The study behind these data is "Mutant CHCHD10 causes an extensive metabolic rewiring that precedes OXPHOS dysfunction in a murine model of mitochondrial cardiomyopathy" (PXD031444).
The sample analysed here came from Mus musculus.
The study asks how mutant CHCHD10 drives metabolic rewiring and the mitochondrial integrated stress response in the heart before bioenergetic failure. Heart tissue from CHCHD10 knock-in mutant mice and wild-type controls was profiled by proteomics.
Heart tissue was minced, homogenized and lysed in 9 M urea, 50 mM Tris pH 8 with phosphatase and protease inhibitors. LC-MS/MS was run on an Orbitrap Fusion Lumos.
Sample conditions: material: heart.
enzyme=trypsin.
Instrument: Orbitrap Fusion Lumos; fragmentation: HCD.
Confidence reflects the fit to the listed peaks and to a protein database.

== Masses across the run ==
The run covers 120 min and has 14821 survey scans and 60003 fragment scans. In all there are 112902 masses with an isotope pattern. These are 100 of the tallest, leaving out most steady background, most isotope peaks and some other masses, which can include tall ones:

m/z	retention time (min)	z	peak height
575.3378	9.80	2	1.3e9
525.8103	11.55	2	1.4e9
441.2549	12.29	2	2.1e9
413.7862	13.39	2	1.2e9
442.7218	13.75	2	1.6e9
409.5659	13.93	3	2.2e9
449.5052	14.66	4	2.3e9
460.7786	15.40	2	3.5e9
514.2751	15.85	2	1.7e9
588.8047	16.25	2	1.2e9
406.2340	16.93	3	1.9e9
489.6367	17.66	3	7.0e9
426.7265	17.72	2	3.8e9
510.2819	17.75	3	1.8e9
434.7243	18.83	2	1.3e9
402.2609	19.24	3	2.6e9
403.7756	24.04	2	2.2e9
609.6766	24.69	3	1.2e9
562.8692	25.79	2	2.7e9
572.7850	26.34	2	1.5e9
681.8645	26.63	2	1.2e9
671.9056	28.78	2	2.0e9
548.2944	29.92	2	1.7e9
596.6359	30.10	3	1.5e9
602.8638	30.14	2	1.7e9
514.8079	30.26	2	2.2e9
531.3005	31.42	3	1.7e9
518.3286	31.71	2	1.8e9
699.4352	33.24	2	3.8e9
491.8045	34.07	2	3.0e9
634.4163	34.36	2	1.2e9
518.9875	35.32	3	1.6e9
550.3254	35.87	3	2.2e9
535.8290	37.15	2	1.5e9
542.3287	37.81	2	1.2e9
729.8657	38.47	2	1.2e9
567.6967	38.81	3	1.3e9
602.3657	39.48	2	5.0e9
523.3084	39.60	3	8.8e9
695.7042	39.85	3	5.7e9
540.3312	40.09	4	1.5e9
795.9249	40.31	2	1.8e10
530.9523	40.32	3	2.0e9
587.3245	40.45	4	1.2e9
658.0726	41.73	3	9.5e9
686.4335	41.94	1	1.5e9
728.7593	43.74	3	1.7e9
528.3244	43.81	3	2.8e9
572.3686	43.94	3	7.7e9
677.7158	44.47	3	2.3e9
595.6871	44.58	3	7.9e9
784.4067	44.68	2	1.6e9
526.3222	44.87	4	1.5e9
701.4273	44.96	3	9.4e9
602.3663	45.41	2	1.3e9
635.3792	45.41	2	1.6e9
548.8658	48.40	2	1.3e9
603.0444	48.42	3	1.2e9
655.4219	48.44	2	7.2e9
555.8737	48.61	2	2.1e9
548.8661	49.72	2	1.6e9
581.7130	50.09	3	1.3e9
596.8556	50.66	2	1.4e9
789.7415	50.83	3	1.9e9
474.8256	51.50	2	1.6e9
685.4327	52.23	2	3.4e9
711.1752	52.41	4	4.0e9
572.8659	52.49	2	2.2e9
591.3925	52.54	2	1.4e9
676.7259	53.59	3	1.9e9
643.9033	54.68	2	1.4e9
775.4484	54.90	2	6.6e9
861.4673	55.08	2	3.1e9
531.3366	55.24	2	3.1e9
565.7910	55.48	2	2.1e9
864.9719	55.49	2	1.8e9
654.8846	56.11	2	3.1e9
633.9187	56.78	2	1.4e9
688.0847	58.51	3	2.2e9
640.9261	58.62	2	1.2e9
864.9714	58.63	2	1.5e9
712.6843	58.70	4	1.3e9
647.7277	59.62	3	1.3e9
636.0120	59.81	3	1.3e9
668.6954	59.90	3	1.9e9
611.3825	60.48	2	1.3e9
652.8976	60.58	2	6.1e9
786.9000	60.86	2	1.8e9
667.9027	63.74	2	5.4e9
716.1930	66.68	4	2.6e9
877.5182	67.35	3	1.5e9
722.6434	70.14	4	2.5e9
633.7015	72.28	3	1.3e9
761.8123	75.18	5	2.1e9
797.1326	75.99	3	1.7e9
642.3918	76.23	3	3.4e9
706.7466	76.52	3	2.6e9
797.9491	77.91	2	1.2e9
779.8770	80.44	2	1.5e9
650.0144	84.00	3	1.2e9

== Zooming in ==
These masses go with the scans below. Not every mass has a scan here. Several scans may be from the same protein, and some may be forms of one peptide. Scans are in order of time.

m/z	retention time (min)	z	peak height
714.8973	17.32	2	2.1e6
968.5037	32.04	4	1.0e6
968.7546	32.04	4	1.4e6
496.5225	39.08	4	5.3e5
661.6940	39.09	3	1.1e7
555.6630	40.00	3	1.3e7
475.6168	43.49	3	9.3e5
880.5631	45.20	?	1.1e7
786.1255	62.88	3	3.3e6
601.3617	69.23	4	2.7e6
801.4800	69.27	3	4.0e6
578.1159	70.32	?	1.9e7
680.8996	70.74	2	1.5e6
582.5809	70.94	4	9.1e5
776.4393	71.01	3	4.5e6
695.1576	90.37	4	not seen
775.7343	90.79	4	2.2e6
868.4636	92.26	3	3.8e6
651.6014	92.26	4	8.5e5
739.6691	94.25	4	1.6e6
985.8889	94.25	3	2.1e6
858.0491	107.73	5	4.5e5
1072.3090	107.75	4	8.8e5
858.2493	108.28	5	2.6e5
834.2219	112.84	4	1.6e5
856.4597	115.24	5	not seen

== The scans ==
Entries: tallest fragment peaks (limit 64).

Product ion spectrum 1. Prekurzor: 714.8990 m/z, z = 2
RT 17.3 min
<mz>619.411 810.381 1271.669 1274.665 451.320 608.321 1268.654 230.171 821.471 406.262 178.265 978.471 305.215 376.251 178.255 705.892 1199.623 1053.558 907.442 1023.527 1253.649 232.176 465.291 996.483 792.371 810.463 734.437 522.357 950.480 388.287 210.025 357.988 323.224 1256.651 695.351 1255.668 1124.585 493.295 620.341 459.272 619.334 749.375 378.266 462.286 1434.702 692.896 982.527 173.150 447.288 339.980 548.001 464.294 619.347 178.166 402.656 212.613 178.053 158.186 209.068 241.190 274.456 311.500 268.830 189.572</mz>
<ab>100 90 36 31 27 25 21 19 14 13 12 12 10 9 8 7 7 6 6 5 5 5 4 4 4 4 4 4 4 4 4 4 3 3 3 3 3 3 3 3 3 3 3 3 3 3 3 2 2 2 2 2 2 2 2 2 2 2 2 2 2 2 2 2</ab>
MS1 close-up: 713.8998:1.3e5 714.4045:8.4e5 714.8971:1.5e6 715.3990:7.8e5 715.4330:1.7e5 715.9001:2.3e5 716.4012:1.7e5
Interpretation: [+304.2071]-TSDSDPAK[+304.2071]
How sure: high, 99%
Other candidates: none
Peak assignments:
305.215: tag ion
378.266: a1
406.262: b1
451.320: y1
493.295: b2
522.357: y2
608.321: b3
619.411: y3
695.351: b4
705.892: p-H2O^2
734.437: y4
792.371: b5-H2O
810.381: b5
821.471: y5
907.442: b6
950.480: a7
978.471: b7
1023.527: y7

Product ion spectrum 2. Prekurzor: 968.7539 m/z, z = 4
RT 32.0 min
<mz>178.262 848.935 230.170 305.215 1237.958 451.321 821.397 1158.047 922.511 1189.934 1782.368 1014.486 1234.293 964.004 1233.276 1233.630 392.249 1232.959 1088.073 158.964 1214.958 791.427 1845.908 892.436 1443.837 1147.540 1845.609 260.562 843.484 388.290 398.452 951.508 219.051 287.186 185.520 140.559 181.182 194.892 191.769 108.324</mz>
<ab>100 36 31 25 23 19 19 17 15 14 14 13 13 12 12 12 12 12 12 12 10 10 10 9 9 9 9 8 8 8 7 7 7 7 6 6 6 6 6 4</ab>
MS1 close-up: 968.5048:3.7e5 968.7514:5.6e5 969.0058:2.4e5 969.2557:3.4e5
Interpretation: [+304.2071]-SGENEAQK[+304.2071]EDSEDTGELSESQEK[+304.2071]K[+304.2071] picked at isotope +1
How sure: fairly high, 90%
Other candidates: none
Peak assignments:
305.215: tag ion
392.249: b1
451.321: y1
791.427: b9^2
821.397: b5
843.484: y9^2
848.935: b10^2
892.436: b6
922.511: y11^2
964.004: p-H2O^4
1014.486: b13^2
1088.073: y14^2
1158.047: b16^2
1443.837: y7

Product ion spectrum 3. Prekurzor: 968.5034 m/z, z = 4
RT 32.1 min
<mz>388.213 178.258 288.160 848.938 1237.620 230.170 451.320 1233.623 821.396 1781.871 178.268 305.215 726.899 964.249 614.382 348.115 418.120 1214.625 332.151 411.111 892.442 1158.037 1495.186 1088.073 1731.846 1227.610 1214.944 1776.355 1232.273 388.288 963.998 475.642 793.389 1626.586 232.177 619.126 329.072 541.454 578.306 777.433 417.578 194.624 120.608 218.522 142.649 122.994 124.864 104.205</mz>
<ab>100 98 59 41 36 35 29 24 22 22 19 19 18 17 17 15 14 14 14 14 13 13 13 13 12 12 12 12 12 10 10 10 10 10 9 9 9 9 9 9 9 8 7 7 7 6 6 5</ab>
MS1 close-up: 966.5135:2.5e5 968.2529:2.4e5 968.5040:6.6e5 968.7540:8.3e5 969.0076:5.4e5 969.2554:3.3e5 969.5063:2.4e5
Interpretation: [+304.2071]-SGENEAQK[+304.2071]EDSEDTGELSESQEK[+304.2071]K[+304.2071]
How sure: fairly high, 90%
Other candidates: none
Peak assignments:
305.215: tag ion
451.320: y1
578.306: b3
614.382: y5^2
726.899: b8^2
821.396: b5
848.938: b10^2
892.442: b6
963.998: p-H2O^4
964.249: p-NH3^4
1088.073: y14^2
1158.037: b16^2
1731.846: y23-NH3^2

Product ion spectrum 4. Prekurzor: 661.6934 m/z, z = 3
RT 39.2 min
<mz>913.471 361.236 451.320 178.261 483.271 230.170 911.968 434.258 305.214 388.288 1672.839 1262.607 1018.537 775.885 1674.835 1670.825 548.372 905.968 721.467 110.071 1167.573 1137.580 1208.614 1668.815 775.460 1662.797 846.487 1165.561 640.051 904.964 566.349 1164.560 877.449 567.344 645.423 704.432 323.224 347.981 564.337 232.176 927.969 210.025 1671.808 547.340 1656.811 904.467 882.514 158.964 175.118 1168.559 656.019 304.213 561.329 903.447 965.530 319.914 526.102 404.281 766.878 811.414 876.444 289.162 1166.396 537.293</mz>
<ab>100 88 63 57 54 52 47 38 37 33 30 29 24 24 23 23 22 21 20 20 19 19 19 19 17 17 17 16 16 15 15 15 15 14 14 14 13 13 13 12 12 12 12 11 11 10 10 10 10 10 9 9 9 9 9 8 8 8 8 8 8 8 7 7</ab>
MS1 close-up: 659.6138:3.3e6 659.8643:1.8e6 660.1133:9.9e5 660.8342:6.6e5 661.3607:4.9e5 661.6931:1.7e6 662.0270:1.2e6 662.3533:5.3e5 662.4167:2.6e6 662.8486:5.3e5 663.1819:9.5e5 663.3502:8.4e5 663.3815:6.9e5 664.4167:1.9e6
Interpretation: [+304.2071]-ELDIAGDEDNRK[+304.2071]
How sure: high, 99%
Other candidates: none
Peak assignments:
304.213: y2^2
305.214: tag ion
361.236: y3^2
434.258: b1
451.320: y1
483.271: y5^2
547.340: b2
656.019: p-NH3^3
704.432: y3-NH3
721.467: y3
766.878: b11^2
775.460: b4
846.487: b5
965.530: y5
1018.537: b7
1137.580: y7
1208.614: y8
1262.607: b9

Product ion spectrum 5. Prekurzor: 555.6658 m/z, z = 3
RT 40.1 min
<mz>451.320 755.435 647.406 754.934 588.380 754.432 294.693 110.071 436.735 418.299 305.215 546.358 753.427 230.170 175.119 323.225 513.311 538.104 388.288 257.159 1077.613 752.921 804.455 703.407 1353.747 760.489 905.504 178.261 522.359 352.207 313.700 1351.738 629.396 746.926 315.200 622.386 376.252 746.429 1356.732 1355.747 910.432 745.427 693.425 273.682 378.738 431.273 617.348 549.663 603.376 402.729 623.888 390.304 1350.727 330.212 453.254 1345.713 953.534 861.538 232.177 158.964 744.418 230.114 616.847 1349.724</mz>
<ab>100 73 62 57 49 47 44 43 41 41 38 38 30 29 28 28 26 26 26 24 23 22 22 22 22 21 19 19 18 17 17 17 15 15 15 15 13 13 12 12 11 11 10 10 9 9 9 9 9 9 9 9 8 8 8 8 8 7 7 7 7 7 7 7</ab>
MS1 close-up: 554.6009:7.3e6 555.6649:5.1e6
Interpretation: [+304.2071]-IQTLTTDHK[+304.2071]
How sure: high, 99%
Other candidates: none
Peak assignments:
110.071: Imm-H
294.693: y2^2
305.215: tag ion
352.207: y3^2
390.304: a1
402.729: y4^2
418.299: b1
451.320: y1
453.254: y5^2
546.358: b2
549.663: p-H2O^3
588.380: y2
629.396: b3-H2O
647.406: b3
703.407: y3
760.489: b4
804.455: y4
861.538: b5
905.504: y5
1077.613: b7

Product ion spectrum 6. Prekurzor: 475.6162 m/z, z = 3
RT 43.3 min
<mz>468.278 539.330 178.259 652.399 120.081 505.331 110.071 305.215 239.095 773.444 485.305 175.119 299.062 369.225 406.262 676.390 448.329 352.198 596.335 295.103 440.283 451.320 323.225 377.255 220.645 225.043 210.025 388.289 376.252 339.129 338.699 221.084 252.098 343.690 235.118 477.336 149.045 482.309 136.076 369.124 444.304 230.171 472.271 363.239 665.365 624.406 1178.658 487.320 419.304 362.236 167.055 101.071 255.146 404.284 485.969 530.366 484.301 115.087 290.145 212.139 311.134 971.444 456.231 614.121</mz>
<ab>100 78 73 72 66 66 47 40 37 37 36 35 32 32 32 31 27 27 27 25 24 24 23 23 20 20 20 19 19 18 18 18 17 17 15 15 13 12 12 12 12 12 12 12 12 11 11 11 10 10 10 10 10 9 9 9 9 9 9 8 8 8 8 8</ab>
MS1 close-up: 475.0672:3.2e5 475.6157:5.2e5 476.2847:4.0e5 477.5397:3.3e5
Interpretation: [+304.2071]-TVFPHGLPPR
How sure: high, 99%
Other candidates: none
Peak assignments:
110.071: Imm-H
120.081: Imm-F
175.119: y1
235.118: int(PH)
255.146: y2-NH3
305.215: tag ion
338.699: y6^2
352.198: y3-NH3
369.225: y3
406.262: b1
472.271: b6^2
477.336: a2
482.309: y4
487.320: b2-H2O
505.331: b2
539.330: y5
624.406: a3
652.399: b3
676.390: y6
773.444: y7

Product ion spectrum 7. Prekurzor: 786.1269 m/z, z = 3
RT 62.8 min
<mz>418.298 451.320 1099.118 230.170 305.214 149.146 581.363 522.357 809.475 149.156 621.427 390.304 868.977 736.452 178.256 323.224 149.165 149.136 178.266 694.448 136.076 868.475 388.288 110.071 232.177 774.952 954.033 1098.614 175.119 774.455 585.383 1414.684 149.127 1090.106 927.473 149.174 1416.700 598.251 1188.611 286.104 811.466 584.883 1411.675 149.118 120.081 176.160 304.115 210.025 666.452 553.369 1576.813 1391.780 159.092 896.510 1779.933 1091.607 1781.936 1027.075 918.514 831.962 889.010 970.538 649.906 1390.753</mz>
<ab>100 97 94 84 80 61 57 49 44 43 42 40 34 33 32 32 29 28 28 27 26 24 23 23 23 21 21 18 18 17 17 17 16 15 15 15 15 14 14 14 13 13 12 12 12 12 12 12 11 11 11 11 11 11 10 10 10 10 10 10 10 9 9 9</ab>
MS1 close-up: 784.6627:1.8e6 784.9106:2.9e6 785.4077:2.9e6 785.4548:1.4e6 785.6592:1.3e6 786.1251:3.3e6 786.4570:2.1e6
Interpretation: [+304.2071]-LYIDSYEK[+304.2071]DVAK[+304.2071]
How sure: high, 99%
Other candidates: none
Peak assignments:
136.076: Imm-Y
305.214: tag ion
390.304: a1
418.298: b1
451.320: y1
522.357: y2
553.369: a2
581.363: b2
584.883: y5^2
585.383: y5^2 M+1
621.427: y3
666.452: a3
694.448: b3
736.452: y4
774.455: y8^2
774.952: y8^2 M+1
809.475: b4
831.962: y9^2
868.475: b9^2
868.977: b9^2 M+1
896.510: b5
1188.611: b7

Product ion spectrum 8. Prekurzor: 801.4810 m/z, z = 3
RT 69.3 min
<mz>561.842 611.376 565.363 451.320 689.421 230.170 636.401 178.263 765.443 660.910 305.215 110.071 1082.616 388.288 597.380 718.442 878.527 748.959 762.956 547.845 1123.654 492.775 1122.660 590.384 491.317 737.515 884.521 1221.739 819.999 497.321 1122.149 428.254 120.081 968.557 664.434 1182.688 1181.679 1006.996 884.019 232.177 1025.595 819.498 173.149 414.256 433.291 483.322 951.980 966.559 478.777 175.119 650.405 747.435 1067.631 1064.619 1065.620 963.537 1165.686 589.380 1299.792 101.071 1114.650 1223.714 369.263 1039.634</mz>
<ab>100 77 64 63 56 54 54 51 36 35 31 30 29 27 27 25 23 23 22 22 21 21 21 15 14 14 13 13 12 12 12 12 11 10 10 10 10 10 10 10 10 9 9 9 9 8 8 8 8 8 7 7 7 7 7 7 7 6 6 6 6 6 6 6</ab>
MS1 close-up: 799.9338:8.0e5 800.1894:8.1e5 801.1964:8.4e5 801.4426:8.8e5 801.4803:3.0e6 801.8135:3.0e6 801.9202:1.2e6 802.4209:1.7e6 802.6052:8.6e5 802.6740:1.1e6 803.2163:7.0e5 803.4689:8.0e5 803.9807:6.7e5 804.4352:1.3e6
Interpretation: [+304.2071]-K[+304.2071]QQEVVGFLEANK[+304.2071]
How sure: high, 99%
Other candidates: none
Peak assignments:
101.071: Imm-Q
120.081: Imm-F
305.215: tag ion
369.263: b1^2
433.291: b2^2
451.320: y1
497.321: b3^2
561.842: b4^2
565.363: y2
611.376: b5^2
636.401: y3
660.910: b6^2
689.421: b7^2
737.515: b1
747.435: y4-H2O
762.956: b8^2
765.443: y4
819.498: b9^2
819.999: b9^2 M+1
878.527: y5
884.019: b10^2
884.521: b10^2 M+1
1025.595: y6
1082.616: y7
1181.679: y8
1182.688: y8 M+1
1221.739: b5

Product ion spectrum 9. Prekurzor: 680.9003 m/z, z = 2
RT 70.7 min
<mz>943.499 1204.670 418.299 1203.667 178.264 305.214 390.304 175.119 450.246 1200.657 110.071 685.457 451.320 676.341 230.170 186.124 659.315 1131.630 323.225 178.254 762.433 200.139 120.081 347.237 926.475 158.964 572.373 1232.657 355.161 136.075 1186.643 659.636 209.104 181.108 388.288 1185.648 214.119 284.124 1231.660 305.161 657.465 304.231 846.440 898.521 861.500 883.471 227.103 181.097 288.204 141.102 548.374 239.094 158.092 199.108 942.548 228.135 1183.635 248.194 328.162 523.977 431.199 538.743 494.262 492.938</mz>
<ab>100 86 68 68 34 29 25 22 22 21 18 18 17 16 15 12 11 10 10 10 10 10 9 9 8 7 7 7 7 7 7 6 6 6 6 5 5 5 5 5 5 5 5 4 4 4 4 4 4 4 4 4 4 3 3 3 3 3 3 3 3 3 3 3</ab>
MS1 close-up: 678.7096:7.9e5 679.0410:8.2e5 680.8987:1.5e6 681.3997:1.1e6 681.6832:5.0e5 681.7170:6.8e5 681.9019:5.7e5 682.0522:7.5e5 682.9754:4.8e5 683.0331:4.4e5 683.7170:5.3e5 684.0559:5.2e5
Interpretation: [+304.2071]-LPGLPEGAFR
How sure: fairly high, 90%
Other candidates: none
Peak assignments:
120.081: Imm-F
158.092: y1-NH3
175.119: y1
284.124: int(PEG)
305.161: y2-NH3
305.214: tag ion
355.161: int(PEGA)
390.304: a1
418.299: b1
450.246: y4
494.262: int(PGLPE)
572.373: b3
657.465: a4
659.315: y6-NH3
676.341: y6
685.457: b4
846.440: y8
926.475: y9-NH3
943.499: y9

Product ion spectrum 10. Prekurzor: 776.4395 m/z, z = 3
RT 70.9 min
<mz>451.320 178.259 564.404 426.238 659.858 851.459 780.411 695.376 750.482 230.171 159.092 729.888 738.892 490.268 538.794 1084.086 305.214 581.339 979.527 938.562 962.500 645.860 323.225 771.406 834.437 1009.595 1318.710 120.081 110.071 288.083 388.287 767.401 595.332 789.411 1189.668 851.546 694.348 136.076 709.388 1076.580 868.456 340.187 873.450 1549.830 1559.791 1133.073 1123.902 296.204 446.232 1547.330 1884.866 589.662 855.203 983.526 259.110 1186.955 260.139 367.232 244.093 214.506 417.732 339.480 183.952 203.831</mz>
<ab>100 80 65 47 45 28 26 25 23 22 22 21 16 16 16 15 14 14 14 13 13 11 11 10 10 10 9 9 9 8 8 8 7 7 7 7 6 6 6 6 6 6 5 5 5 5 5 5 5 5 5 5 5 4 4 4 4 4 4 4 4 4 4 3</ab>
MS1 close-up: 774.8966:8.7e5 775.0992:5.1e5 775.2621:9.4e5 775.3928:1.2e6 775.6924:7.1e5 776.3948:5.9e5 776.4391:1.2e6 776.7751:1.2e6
Interpretation: [+304.2071]-QRFDQPLEASTWLK[+304.2071]
How sure: high, 98%
Other candidates: none
Peak assignments:
120.081: Imm-F
159.092: Imm-W
244.093: int(DQ)
305.214: tag ion
340.187: int(PLE)
367.232: y3-NH3^2
426.238: b4^2
451.320: y1
490.268: b5^2
538.794: b6^2
564.404: y2
595.332: b7^2
659.858: b8^2
695.376: b9^2
729.888: b10-H2O^2
738.892: b10^2
750.482: y3
780.411: b11-H2O^2
789.411: b11^2
834.437: b4-NH3
873.450: b12-H2O^2
938.562: y5
962.500: b5-NH3
979.527: b5
1009.595: y6
1076.580: b6
1189.668: b7
1318.710: b8

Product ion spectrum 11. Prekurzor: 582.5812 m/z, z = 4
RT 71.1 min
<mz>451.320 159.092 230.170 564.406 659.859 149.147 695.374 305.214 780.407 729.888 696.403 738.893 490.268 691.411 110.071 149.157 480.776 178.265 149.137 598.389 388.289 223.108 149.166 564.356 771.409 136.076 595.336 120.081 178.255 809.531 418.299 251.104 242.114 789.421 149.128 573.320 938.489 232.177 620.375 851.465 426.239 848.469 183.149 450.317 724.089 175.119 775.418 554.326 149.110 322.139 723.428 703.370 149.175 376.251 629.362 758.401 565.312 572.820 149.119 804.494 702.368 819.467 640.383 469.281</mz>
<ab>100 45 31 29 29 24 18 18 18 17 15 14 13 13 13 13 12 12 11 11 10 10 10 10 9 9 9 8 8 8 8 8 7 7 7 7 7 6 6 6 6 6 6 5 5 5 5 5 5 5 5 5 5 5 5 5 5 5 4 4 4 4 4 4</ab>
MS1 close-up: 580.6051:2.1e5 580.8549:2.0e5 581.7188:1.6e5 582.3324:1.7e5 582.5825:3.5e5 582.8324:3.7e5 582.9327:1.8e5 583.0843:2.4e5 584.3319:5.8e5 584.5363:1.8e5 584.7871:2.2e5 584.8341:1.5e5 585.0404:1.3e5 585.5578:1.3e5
Same neutral mass as scan 10, at another charge and at about the same time. Shared peaks include that scan's b5^2, b7^2, b8^2, b9^2, b10^2, b11^2, y1 and y2.
Interpretation: [+304.2071]-QRFDQPLEASTWLK[+304.2071]
How sure: high, 99%
Other candidates: none
Peak assignments:
120.081: Imm-F
159.092: Imm-W
305.214: tag ion
426.239: b4^2
451.320: y1
490.268: b5^2
564.406: y2
595.336: b7^2
659.859: b8^2
695.374: b9^2
729.888: b10-H2O^2
738.893: b10^2
780.407: b11-H2O^2
789.421: b11^2
851.465: b4

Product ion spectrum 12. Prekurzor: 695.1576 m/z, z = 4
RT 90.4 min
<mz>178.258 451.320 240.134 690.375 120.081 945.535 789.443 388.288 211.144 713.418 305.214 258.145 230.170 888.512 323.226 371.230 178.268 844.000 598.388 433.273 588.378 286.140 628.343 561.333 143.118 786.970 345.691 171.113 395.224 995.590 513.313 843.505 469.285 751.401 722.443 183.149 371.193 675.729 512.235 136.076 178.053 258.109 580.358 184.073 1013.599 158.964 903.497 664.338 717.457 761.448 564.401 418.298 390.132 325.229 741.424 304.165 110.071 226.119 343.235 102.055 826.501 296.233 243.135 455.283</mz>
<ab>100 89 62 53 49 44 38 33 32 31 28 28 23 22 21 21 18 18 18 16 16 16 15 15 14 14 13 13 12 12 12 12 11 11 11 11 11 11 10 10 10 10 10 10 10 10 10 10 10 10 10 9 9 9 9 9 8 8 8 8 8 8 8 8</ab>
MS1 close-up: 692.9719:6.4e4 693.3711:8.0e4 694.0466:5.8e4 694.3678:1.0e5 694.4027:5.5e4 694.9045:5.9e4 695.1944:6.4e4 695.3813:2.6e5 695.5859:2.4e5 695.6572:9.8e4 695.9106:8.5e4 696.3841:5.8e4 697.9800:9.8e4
Interpretation: [+304.2071]-QQEVVGFLEANK[+304.2071]IDFK[+304.2071]
How sure: high, 99%
Other candidates: none
Peak assignments:
102.055: Imm-E
120.081: Imm-F
304.165: int(VGF)
305.214: tag ion
433.273: b1
451.320: y1
561.333: b2
598.388: y2
690.375: b3
713.418: y3
722.443: y7^2
761.448: a4
786.970: y8^2
789.443: b4
826.501: y4
843.505: y9^2
844.000: y9^2 M+1
888.512: b5
945.535: b6

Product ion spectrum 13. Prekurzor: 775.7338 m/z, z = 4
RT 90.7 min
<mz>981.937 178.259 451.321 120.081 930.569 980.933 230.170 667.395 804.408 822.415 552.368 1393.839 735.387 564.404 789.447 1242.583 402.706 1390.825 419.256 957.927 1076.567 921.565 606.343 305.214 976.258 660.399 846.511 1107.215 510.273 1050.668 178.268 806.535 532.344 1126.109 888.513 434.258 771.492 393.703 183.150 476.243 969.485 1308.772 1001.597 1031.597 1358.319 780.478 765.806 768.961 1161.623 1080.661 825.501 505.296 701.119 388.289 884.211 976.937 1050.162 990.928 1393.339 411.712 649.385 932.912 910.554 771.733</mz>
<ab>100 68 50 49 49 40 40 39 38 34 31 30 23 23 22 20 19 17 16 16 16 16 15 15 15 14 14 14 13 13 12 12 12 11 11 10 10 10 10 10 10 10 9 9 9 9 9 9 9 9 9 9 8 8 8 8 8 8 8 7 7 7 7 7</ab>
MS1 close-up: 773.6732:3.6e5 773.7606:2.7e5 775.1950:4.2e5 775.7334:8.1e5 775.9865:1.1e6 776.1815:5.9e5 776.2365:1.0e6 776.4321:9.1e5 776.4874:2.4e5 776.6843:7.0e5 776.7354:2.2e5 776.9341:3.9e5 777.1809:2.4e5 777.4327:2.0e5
Interpretation: [+304.2071]-NLQEVLGEEK[+304.2071]LK[+304.2071]EILK[+304.2071]
How sure: high, 99%
Other candidates: none
Peak assignments:
305.214: tag ion
419.256: b1
451.321: y1
532.344: b2
564.404: y2
660.399: b3
771.492: p-NH3^4
789.447: b4
806.535: y4
888.513: b5
1001.597: b6
1050.162: y10^2
1050.668: y10^2 M+1
Another precursor seems to contribute: [+304.2071]-EATESFASDPILYRPVAVALDTK[+304.2071] [z=4] - b2 505.296, y2 552.368, b3 606.343, y3 667.395, b4 735.387, y4 780.478, b5 822.415, b6 969.485, b9 1242.583

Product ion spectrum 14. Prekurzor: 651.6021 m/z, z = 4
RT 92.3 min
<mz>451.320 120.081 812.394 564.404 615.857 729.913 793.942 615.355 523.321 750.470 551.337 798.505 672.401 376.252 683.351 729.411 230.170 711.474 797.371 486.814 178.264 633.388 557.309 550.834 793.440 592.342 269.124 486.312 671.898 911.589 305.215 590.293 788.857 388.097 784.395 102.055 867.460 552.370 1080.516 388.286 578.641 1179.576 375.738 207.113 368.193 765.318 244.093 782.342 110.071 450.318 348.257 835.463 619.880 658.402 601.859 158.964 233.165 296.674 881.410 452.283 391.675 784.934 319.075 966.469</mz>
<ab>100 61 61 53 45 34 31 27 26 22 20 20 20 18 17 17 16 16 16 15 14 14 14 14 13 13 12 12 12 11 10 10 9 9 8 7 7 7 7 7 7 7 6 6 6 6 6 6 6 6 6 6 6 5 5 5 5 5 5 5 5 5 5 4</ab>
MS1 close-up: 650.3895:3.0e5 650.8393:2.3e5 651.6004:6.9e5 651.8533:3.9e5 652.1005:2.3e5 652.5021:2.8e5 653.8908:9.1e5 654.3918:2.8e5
Interpretation: [+304.2071]-AFC[+57.0215]EPGNVENNGVLSFIK[+304.2071]
How sure: high, 99%
Other candidates: none
Peak assignments:
102.055: Imm-E
120.081: Imm-F
244.093: int(EN)
269.124: int(PGN)
305.215: tag ion
348.257: a1
368.193: int(PGNV)
376.252: b1
451.320: y1
523.321: b2
564.404: y2
683.351: b3
711.474: y3
784.395: a4
798.505: y4
812.394: b4
911.589: y5
966.469: b6
1080.516: b7
1179.576: b8

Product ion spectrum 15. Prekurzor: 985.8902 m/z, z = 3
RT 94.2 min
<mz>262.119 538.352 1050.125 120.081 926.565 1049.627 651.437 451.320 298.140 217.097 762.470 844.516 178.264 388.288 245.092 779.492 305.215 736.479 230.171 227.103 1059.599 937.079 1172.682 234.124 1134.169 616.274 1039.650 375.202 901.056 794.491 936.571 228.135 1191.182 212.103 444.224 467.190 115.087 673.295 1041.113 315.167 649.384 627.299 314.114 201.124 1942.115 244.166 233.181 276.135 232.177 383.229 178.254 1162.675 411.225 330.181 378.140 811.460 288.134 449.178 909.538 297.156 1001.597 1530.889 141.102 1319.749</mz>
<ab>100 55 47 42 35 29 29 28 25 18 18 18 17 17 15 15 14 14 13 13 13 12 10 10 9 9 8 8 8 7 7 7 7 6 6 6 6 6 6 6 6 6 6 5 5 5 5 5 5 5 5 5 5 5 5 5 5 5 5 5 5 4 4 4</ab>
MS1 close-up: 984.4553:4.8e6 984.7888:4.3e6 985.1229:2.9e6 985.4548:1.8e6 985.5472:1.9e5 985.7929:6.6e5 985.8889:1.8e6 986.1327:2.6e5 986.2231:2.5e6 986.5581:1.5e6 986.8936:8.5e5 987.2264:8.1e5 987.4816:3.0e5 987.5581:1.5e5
Interpretation: FNISNGGPAPEAITDK[+304.2071]IFQISK[+304.2071]
How sure: high, 99%
Other candidates: none
Peak assignments:
120.081: Imm-F
201.124: int(IS)
212.103: int(GGP)
227.103: int(PE)
228.135: int(NI)
234.124: a2
245.092: b2-NH3
262.119: b2
276.135: int(FQ)
297.156: int(NIS-H2O)
298.140: int(APE)
305.215: tag ion
315.167: int(NIS)
375.202: b3
411.225: int(PEAI)
444.224: b4-H2O
451.320: y1
538.352: y2
616.274: b6-NH3
627.299: int(PEAITD)
649.384: int(TDK[+304.2071])
651.437: y3
673.295: b7-NH3
736.479: y7^2
762.470: y4-NH3
779.492: y4
844.516: y9^2
901.056: y10^2
909.538: y5-NH3
926.565: y5
936.571: y11^2
937.079: y11^2 M+1
1039.650: y6
1041.113: y13-NH3^2
1049.627: y13^2
1050.125: y13^2 M+1

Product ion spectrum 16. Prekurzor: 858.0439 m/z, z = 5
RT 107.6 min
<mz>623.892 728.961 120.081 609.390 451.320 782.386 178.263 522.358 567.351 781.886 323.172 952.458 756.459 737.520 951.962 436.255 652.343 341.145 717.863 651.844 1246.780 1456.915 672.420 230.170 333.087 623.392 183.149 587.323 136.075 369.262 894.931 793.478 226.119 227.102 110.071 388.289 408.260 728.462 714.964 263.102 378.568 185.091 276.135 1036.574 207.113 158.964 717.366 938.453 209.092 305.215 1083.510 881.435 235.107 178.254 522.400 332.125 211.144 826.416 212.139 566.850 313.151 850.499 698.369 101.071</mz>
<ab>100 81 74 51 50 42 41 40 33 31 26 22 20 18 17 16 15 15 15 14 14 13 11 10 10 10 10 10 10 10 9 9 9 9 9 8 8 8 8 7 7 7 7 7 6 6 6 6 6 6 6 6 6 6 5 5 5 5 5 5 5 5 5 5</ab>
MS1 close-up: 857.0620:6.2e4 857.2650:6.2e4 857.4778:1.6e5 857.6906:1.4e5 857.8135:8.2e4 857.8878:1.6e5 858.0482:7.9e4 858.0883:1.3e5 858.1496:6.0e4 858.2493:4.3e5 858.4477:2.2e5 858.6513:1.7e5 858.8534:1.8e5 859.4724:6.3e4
Interpretation: [+304.2071]-K[+304.2071]PQNGIPLPPQIFNEEQYC[+57.0215]GDFDSFFSAK[+304.2071]
How sure: fairly high, 90%
Other candidates: none
Peak assignments:
101.071: Imm-Q
120.081: Imm-F
136.075: Imm-Y
183.149: int(IP-CO)
207.113: int(SF-CO)
211.144: int(IP)
226.119: int(PQ)
235.107: int(SF)
263.102: int(DF)
305.215: tag ion
323.172: int(PPQ)
333.087: int(C[+57.0215]GD)
369.262: b1^2
436.255: int(LPPQ)
451.320: y1
522.358: y2
567.351: b5^2
609.390: y3
623.892: b6^2
672.420: b7^2
728.961: b8^2
737.520: b1
756.459: y4
1246.780: b6
1456.915: b8

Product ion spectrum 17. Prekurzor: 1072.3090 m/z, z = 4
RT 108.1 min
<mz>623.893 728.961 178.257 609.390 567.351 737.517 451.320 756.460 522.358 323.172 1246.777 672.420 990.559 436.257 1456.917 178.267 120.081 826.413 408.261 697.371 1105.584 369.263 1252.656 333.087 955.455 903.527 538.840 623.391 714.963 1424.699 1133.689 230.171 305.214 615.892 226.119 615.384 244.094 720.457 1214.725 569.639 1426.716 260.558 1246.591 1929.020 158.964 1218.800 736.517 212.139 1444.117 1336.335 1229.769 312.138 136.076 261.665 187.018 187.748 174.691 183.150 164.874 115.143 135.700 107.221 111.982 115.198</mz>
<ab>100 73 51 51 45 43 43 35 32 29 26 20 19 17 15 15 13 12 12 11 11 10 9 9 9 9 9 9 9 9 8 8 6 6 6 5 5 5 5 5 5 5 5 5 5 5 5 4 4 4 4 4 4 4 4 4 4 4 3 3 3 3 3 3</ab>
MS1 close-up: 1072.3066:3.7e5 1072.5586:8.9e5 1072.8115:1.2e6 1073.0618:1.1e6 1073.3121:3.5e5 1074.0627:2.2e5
Same neutral mass as scan 16, at another charge and at about the same time. Recurring here: that scan's b6^2, b7^2, b8, b8^2, y1, y2, y3 and y4.
Interpretation: [+304.2071]-K[+304.2071]PQNGIPLPPQIFNEEQYC[+57.0215]GDFDSFFSAK[+304.2071]
How sure: high, 99%
Other candidates: none
Peak assignments:
120.081: Imm-F
136.076: Imm-Y
226.119: int(PQ)
244.094: int(NE)
305.214: tag ion
323.172: int(PPQ)
333.087: int(C[+57.0215]GD)
369.263: b1^2
436.257: int(LPPQ)
451.320: y1
522.358: y2
538.840: b4^2
567.351: b5^2
609.390: y3
615.384: b6-NH3^2
623.893: b6^2
672.420: b7^2
697.371: int(PPQIFN)
728.961: b8^2
737.517: b1
756.460: y4
903.527: y5
990.559: y6
1105.584: y7
1133.689: b5
1246.777: b6
1252.656: y8
1424.699: y10
1456.917: b8

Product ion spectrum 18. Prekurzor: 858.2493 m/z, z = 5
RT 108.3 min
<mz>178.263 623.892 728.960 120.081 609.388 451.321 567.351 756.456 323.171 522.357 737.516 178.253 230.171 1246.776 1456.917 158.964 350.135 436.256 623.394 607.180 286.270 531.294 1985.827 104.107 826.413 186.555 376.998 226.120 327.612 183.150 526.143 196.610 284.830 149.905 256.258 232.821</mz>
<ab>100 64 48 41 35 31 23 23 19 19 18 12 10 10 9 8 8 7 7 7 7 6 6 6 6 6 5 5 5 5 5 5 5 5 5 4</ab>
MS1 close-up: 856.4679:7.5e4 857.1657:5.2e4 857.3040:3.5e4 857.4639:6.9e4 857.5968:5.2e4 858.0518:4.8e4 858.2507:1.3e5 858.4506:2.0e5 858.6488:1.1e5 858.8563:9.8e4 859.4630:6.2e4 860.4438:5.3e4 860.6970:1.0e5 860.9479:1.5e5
Interpretation: [+304.2071]-K[+304.2071]PQNGIPLPPQIFNEEQYC[+57.0215]GDFDSFFSAK[+304.2071] picked at isotope +1
How sure: fairly high, 85%
Other candidates: none
Peak assignments:
120.081: Imm-F
226.120: int(PQ)
323.171: int(PPQ)
350.135: int(FDS)
436.256: int(LPPQ)
451.321: y1
522.357: y2
567.351: b5^2
609.388: y3
623.892: b6^2
728.960: b8^2
737.516: b1
756.456: y4
1246.776: b6
1456.917: b8

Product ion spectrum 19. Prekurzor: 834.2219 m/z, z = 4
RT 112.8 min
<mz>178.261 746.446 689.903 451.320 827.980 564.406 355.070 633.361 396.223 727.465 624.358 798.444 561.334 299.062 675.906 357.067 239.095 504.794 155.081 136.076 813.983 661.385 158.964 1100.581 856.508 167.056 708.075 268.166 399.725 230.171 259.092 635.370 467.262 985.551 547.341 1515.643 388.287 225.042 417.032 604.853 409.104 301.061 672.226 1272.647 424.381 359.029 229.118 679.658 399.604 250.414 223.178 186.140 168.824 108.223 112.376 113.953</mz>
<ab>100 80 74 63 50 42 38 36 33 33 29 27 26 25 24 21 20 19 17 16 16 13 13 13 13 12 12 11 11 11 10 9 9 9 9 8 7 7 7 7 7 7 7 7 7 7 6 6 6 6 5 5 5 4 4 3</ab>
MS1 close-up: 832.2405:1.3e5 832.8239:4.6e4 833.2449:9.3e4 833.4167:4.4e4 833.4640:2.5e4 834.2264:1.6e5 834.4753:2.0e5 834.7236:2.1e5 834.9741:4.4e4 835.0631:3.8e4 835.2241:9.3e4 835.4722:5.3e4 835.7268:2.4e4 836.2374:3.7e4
Interpretation: [+304.2071]-QVEHPLLSGLLYPGLQALDEEYLK[+304.2071]
How sure: high, 99%
Other candidates: none
Peak assignments:
136.076: Imm-Y
155.081: int(PG)
229.118: int(VE)
259.092: int(EE)
268.166: int(PGL)
396.223: int(PGLQ)
399.725: b4^2
451.320: y1
467.262: int(PGLQA)
504.794: b6^2
561.334: b7^2
564.406: y2
604.853: b8^2
624.358: b9-H2O^2
633.361: b9^2
661.385: b3
689.903: b10^2
727.465: y3
746.446: b11^2
798.444: b4
827.980: b12^2
856.508: y4
985.551: y5
1100.581: y6

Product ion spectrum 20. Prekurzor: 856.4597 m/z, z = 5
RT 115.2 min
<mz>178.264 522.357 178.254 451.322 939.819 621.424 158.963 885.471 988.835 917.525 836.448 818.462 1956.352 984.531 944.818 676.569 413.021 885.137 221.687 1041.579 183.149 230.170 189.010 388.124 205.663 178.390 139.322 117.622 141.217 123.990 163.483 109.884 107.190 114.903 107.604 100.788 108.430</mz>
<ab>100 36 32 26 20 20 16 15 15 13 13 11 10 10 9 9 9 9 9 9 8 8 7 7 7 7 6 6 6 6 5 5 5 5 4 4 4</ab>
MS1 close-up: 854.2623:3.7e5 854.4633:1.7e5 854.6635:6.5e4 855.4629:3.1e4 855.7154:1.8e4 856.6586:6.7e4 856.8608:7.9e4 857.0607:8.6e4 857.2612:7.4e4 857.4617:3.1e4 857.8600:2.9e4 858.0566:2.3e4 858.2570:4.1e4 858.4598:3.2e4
Interpretation: no peptide assigned

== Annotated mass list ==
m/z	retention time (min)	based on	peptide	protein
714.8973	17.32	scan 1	[+304.2071]-TSDSDPAK[+304.2071]	Dap3
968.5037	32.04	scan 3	[+304.2071]-SGENEAQK[+304.2071]EDSEDTGELSESQEK[+304.2071]K[+304.2071]	Sh3bgr
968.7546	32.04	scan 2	[+304.2071]-SGENEAQK[+304.2071]EDSEDTGELSESQEK[+304.2071]K[+304.2071] picked at isotope +1	Sh3bgr
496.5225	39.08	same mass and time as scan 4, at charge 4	[+304.2071]-ELDIAGDEDNRK[+304.2071]	Sh3bgr
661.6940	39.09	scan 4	[+304.2071]-ELDIAGDEDNRK[+304.2071]	Sh3bgr
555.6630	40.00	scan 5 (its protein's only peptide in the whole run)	[+304.2071]-IQTLTTDHK[+304.2071]	Plcb4 (rests on one peptide)
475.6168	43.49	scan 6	[+304.2071]-TVFPHGLPPR	Dap3
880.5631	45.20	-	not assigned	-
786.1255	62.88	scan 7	[+304.2071]-LYIDSYEK[+304.2071]DVAK[+304.2071]	Pgm1
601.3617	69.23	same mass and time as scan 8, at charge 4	[+304.2071]-K[+304.2071]QQEVVGFLEANK[+304.2071]	Sh3bgr
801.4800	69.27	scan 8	[+304.2071]-K[+304.2071]QQEVVGFLEANK[+304.2071]	Sh3bgr
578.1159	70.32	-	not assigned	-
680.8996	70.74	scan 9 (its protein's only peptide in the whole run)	[+304.2071]-LPGLPEGAFR	Islr (rests on one peptide)
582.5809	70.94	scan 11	[+304.2071]-QRFDQPLEASTWLK[+304.2071]	Dap3
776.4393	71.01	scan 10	[+304.2071]-QRFDQPLEASTWLK[+304.2071]	Dap3
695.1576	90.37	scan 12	[+304.2071]-QQEVVGFLEANK[+304.2071]IDFK[+304.2071]	Sh3bgr
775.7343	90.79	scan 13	[+304.2071]-NLQEVLGEEK[+304.2071]LK[+304.2071]EILK[+304.2071]	Yars1
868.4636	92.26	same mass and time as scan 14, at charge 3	[+304.2071]-AFC[+57.0215]EPGNVENNGVLSFIK[+304.2071]	Yars1
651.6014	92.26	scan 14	[+304.2071]-AFC[+57.0215]EPGNVENNGVLSFIK[+304.2071]	Yars1
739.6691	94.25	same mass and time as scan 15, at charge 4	FNISNGGPAPEAITDK[+304.2071]IFQISK[+304.2071]	Pgm1
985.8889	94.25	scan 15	FNISNGGPAPEAITDK[+304.2071]IFQISK[+304.2071]	Pgm1
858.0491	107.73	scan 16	[+304.2071]-K[+304.2071]PQNGIPLPPQIFNEEQYC[+57.0215]GDFDSFFSAK[+304.2071]	Sh3bgr
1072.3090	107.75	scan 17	[+304.2071]-K[+304.2071]PQNGIPLPPQIFNEEQYC[+57.0215]GDFDSFFSAK[+304.2071]	Sh3bgr
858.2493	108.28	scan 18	[+304.2071]-K[+304.2071]PQNGIPLPPQIFNEEQYC[+57.0215]GDFDSFFSAK[+304.2071] picked at isotope +1	Sh3bgr
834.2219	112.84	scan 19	[+304.2071]-QVEHPLLSGLLYPGLQALDEEYLK[+304.2071]	Yars1
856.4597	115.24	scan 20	not assigned	-

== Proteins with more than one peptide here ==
- Scans 1, 6, 10 and 11: 3 peptides of Small ribosomal subunit protein mS29 (Dap3, Q9ER88). These scans cover residues 44-51, 70-79 and 169-182 of its 391 residues.
- Scans 2, 3, 4, 8, 12, 16, 17 and 18: 5 peptides of SH3 domain-binding glutamic acid-rich protein (Sh3bgr, Q9WUZ7). These scans cover residues 19-47, 58-86 and 136-159 of its 214 residues.
- Scans 7 and 15: 2 peptides of Phosphoglucomutase-1 (Pgm1, Q9D0F9). These scans cover residues 131-152 and 516-527 of its 562 residues.
- Scans 13, 14 and 19: 3 peptides of Tyrosine--tRNA ligase, cytoplasmic (Yars1, Q91WQ3). These scans cover residues 17-32, 155-178 and 248-265 of its 528 residues.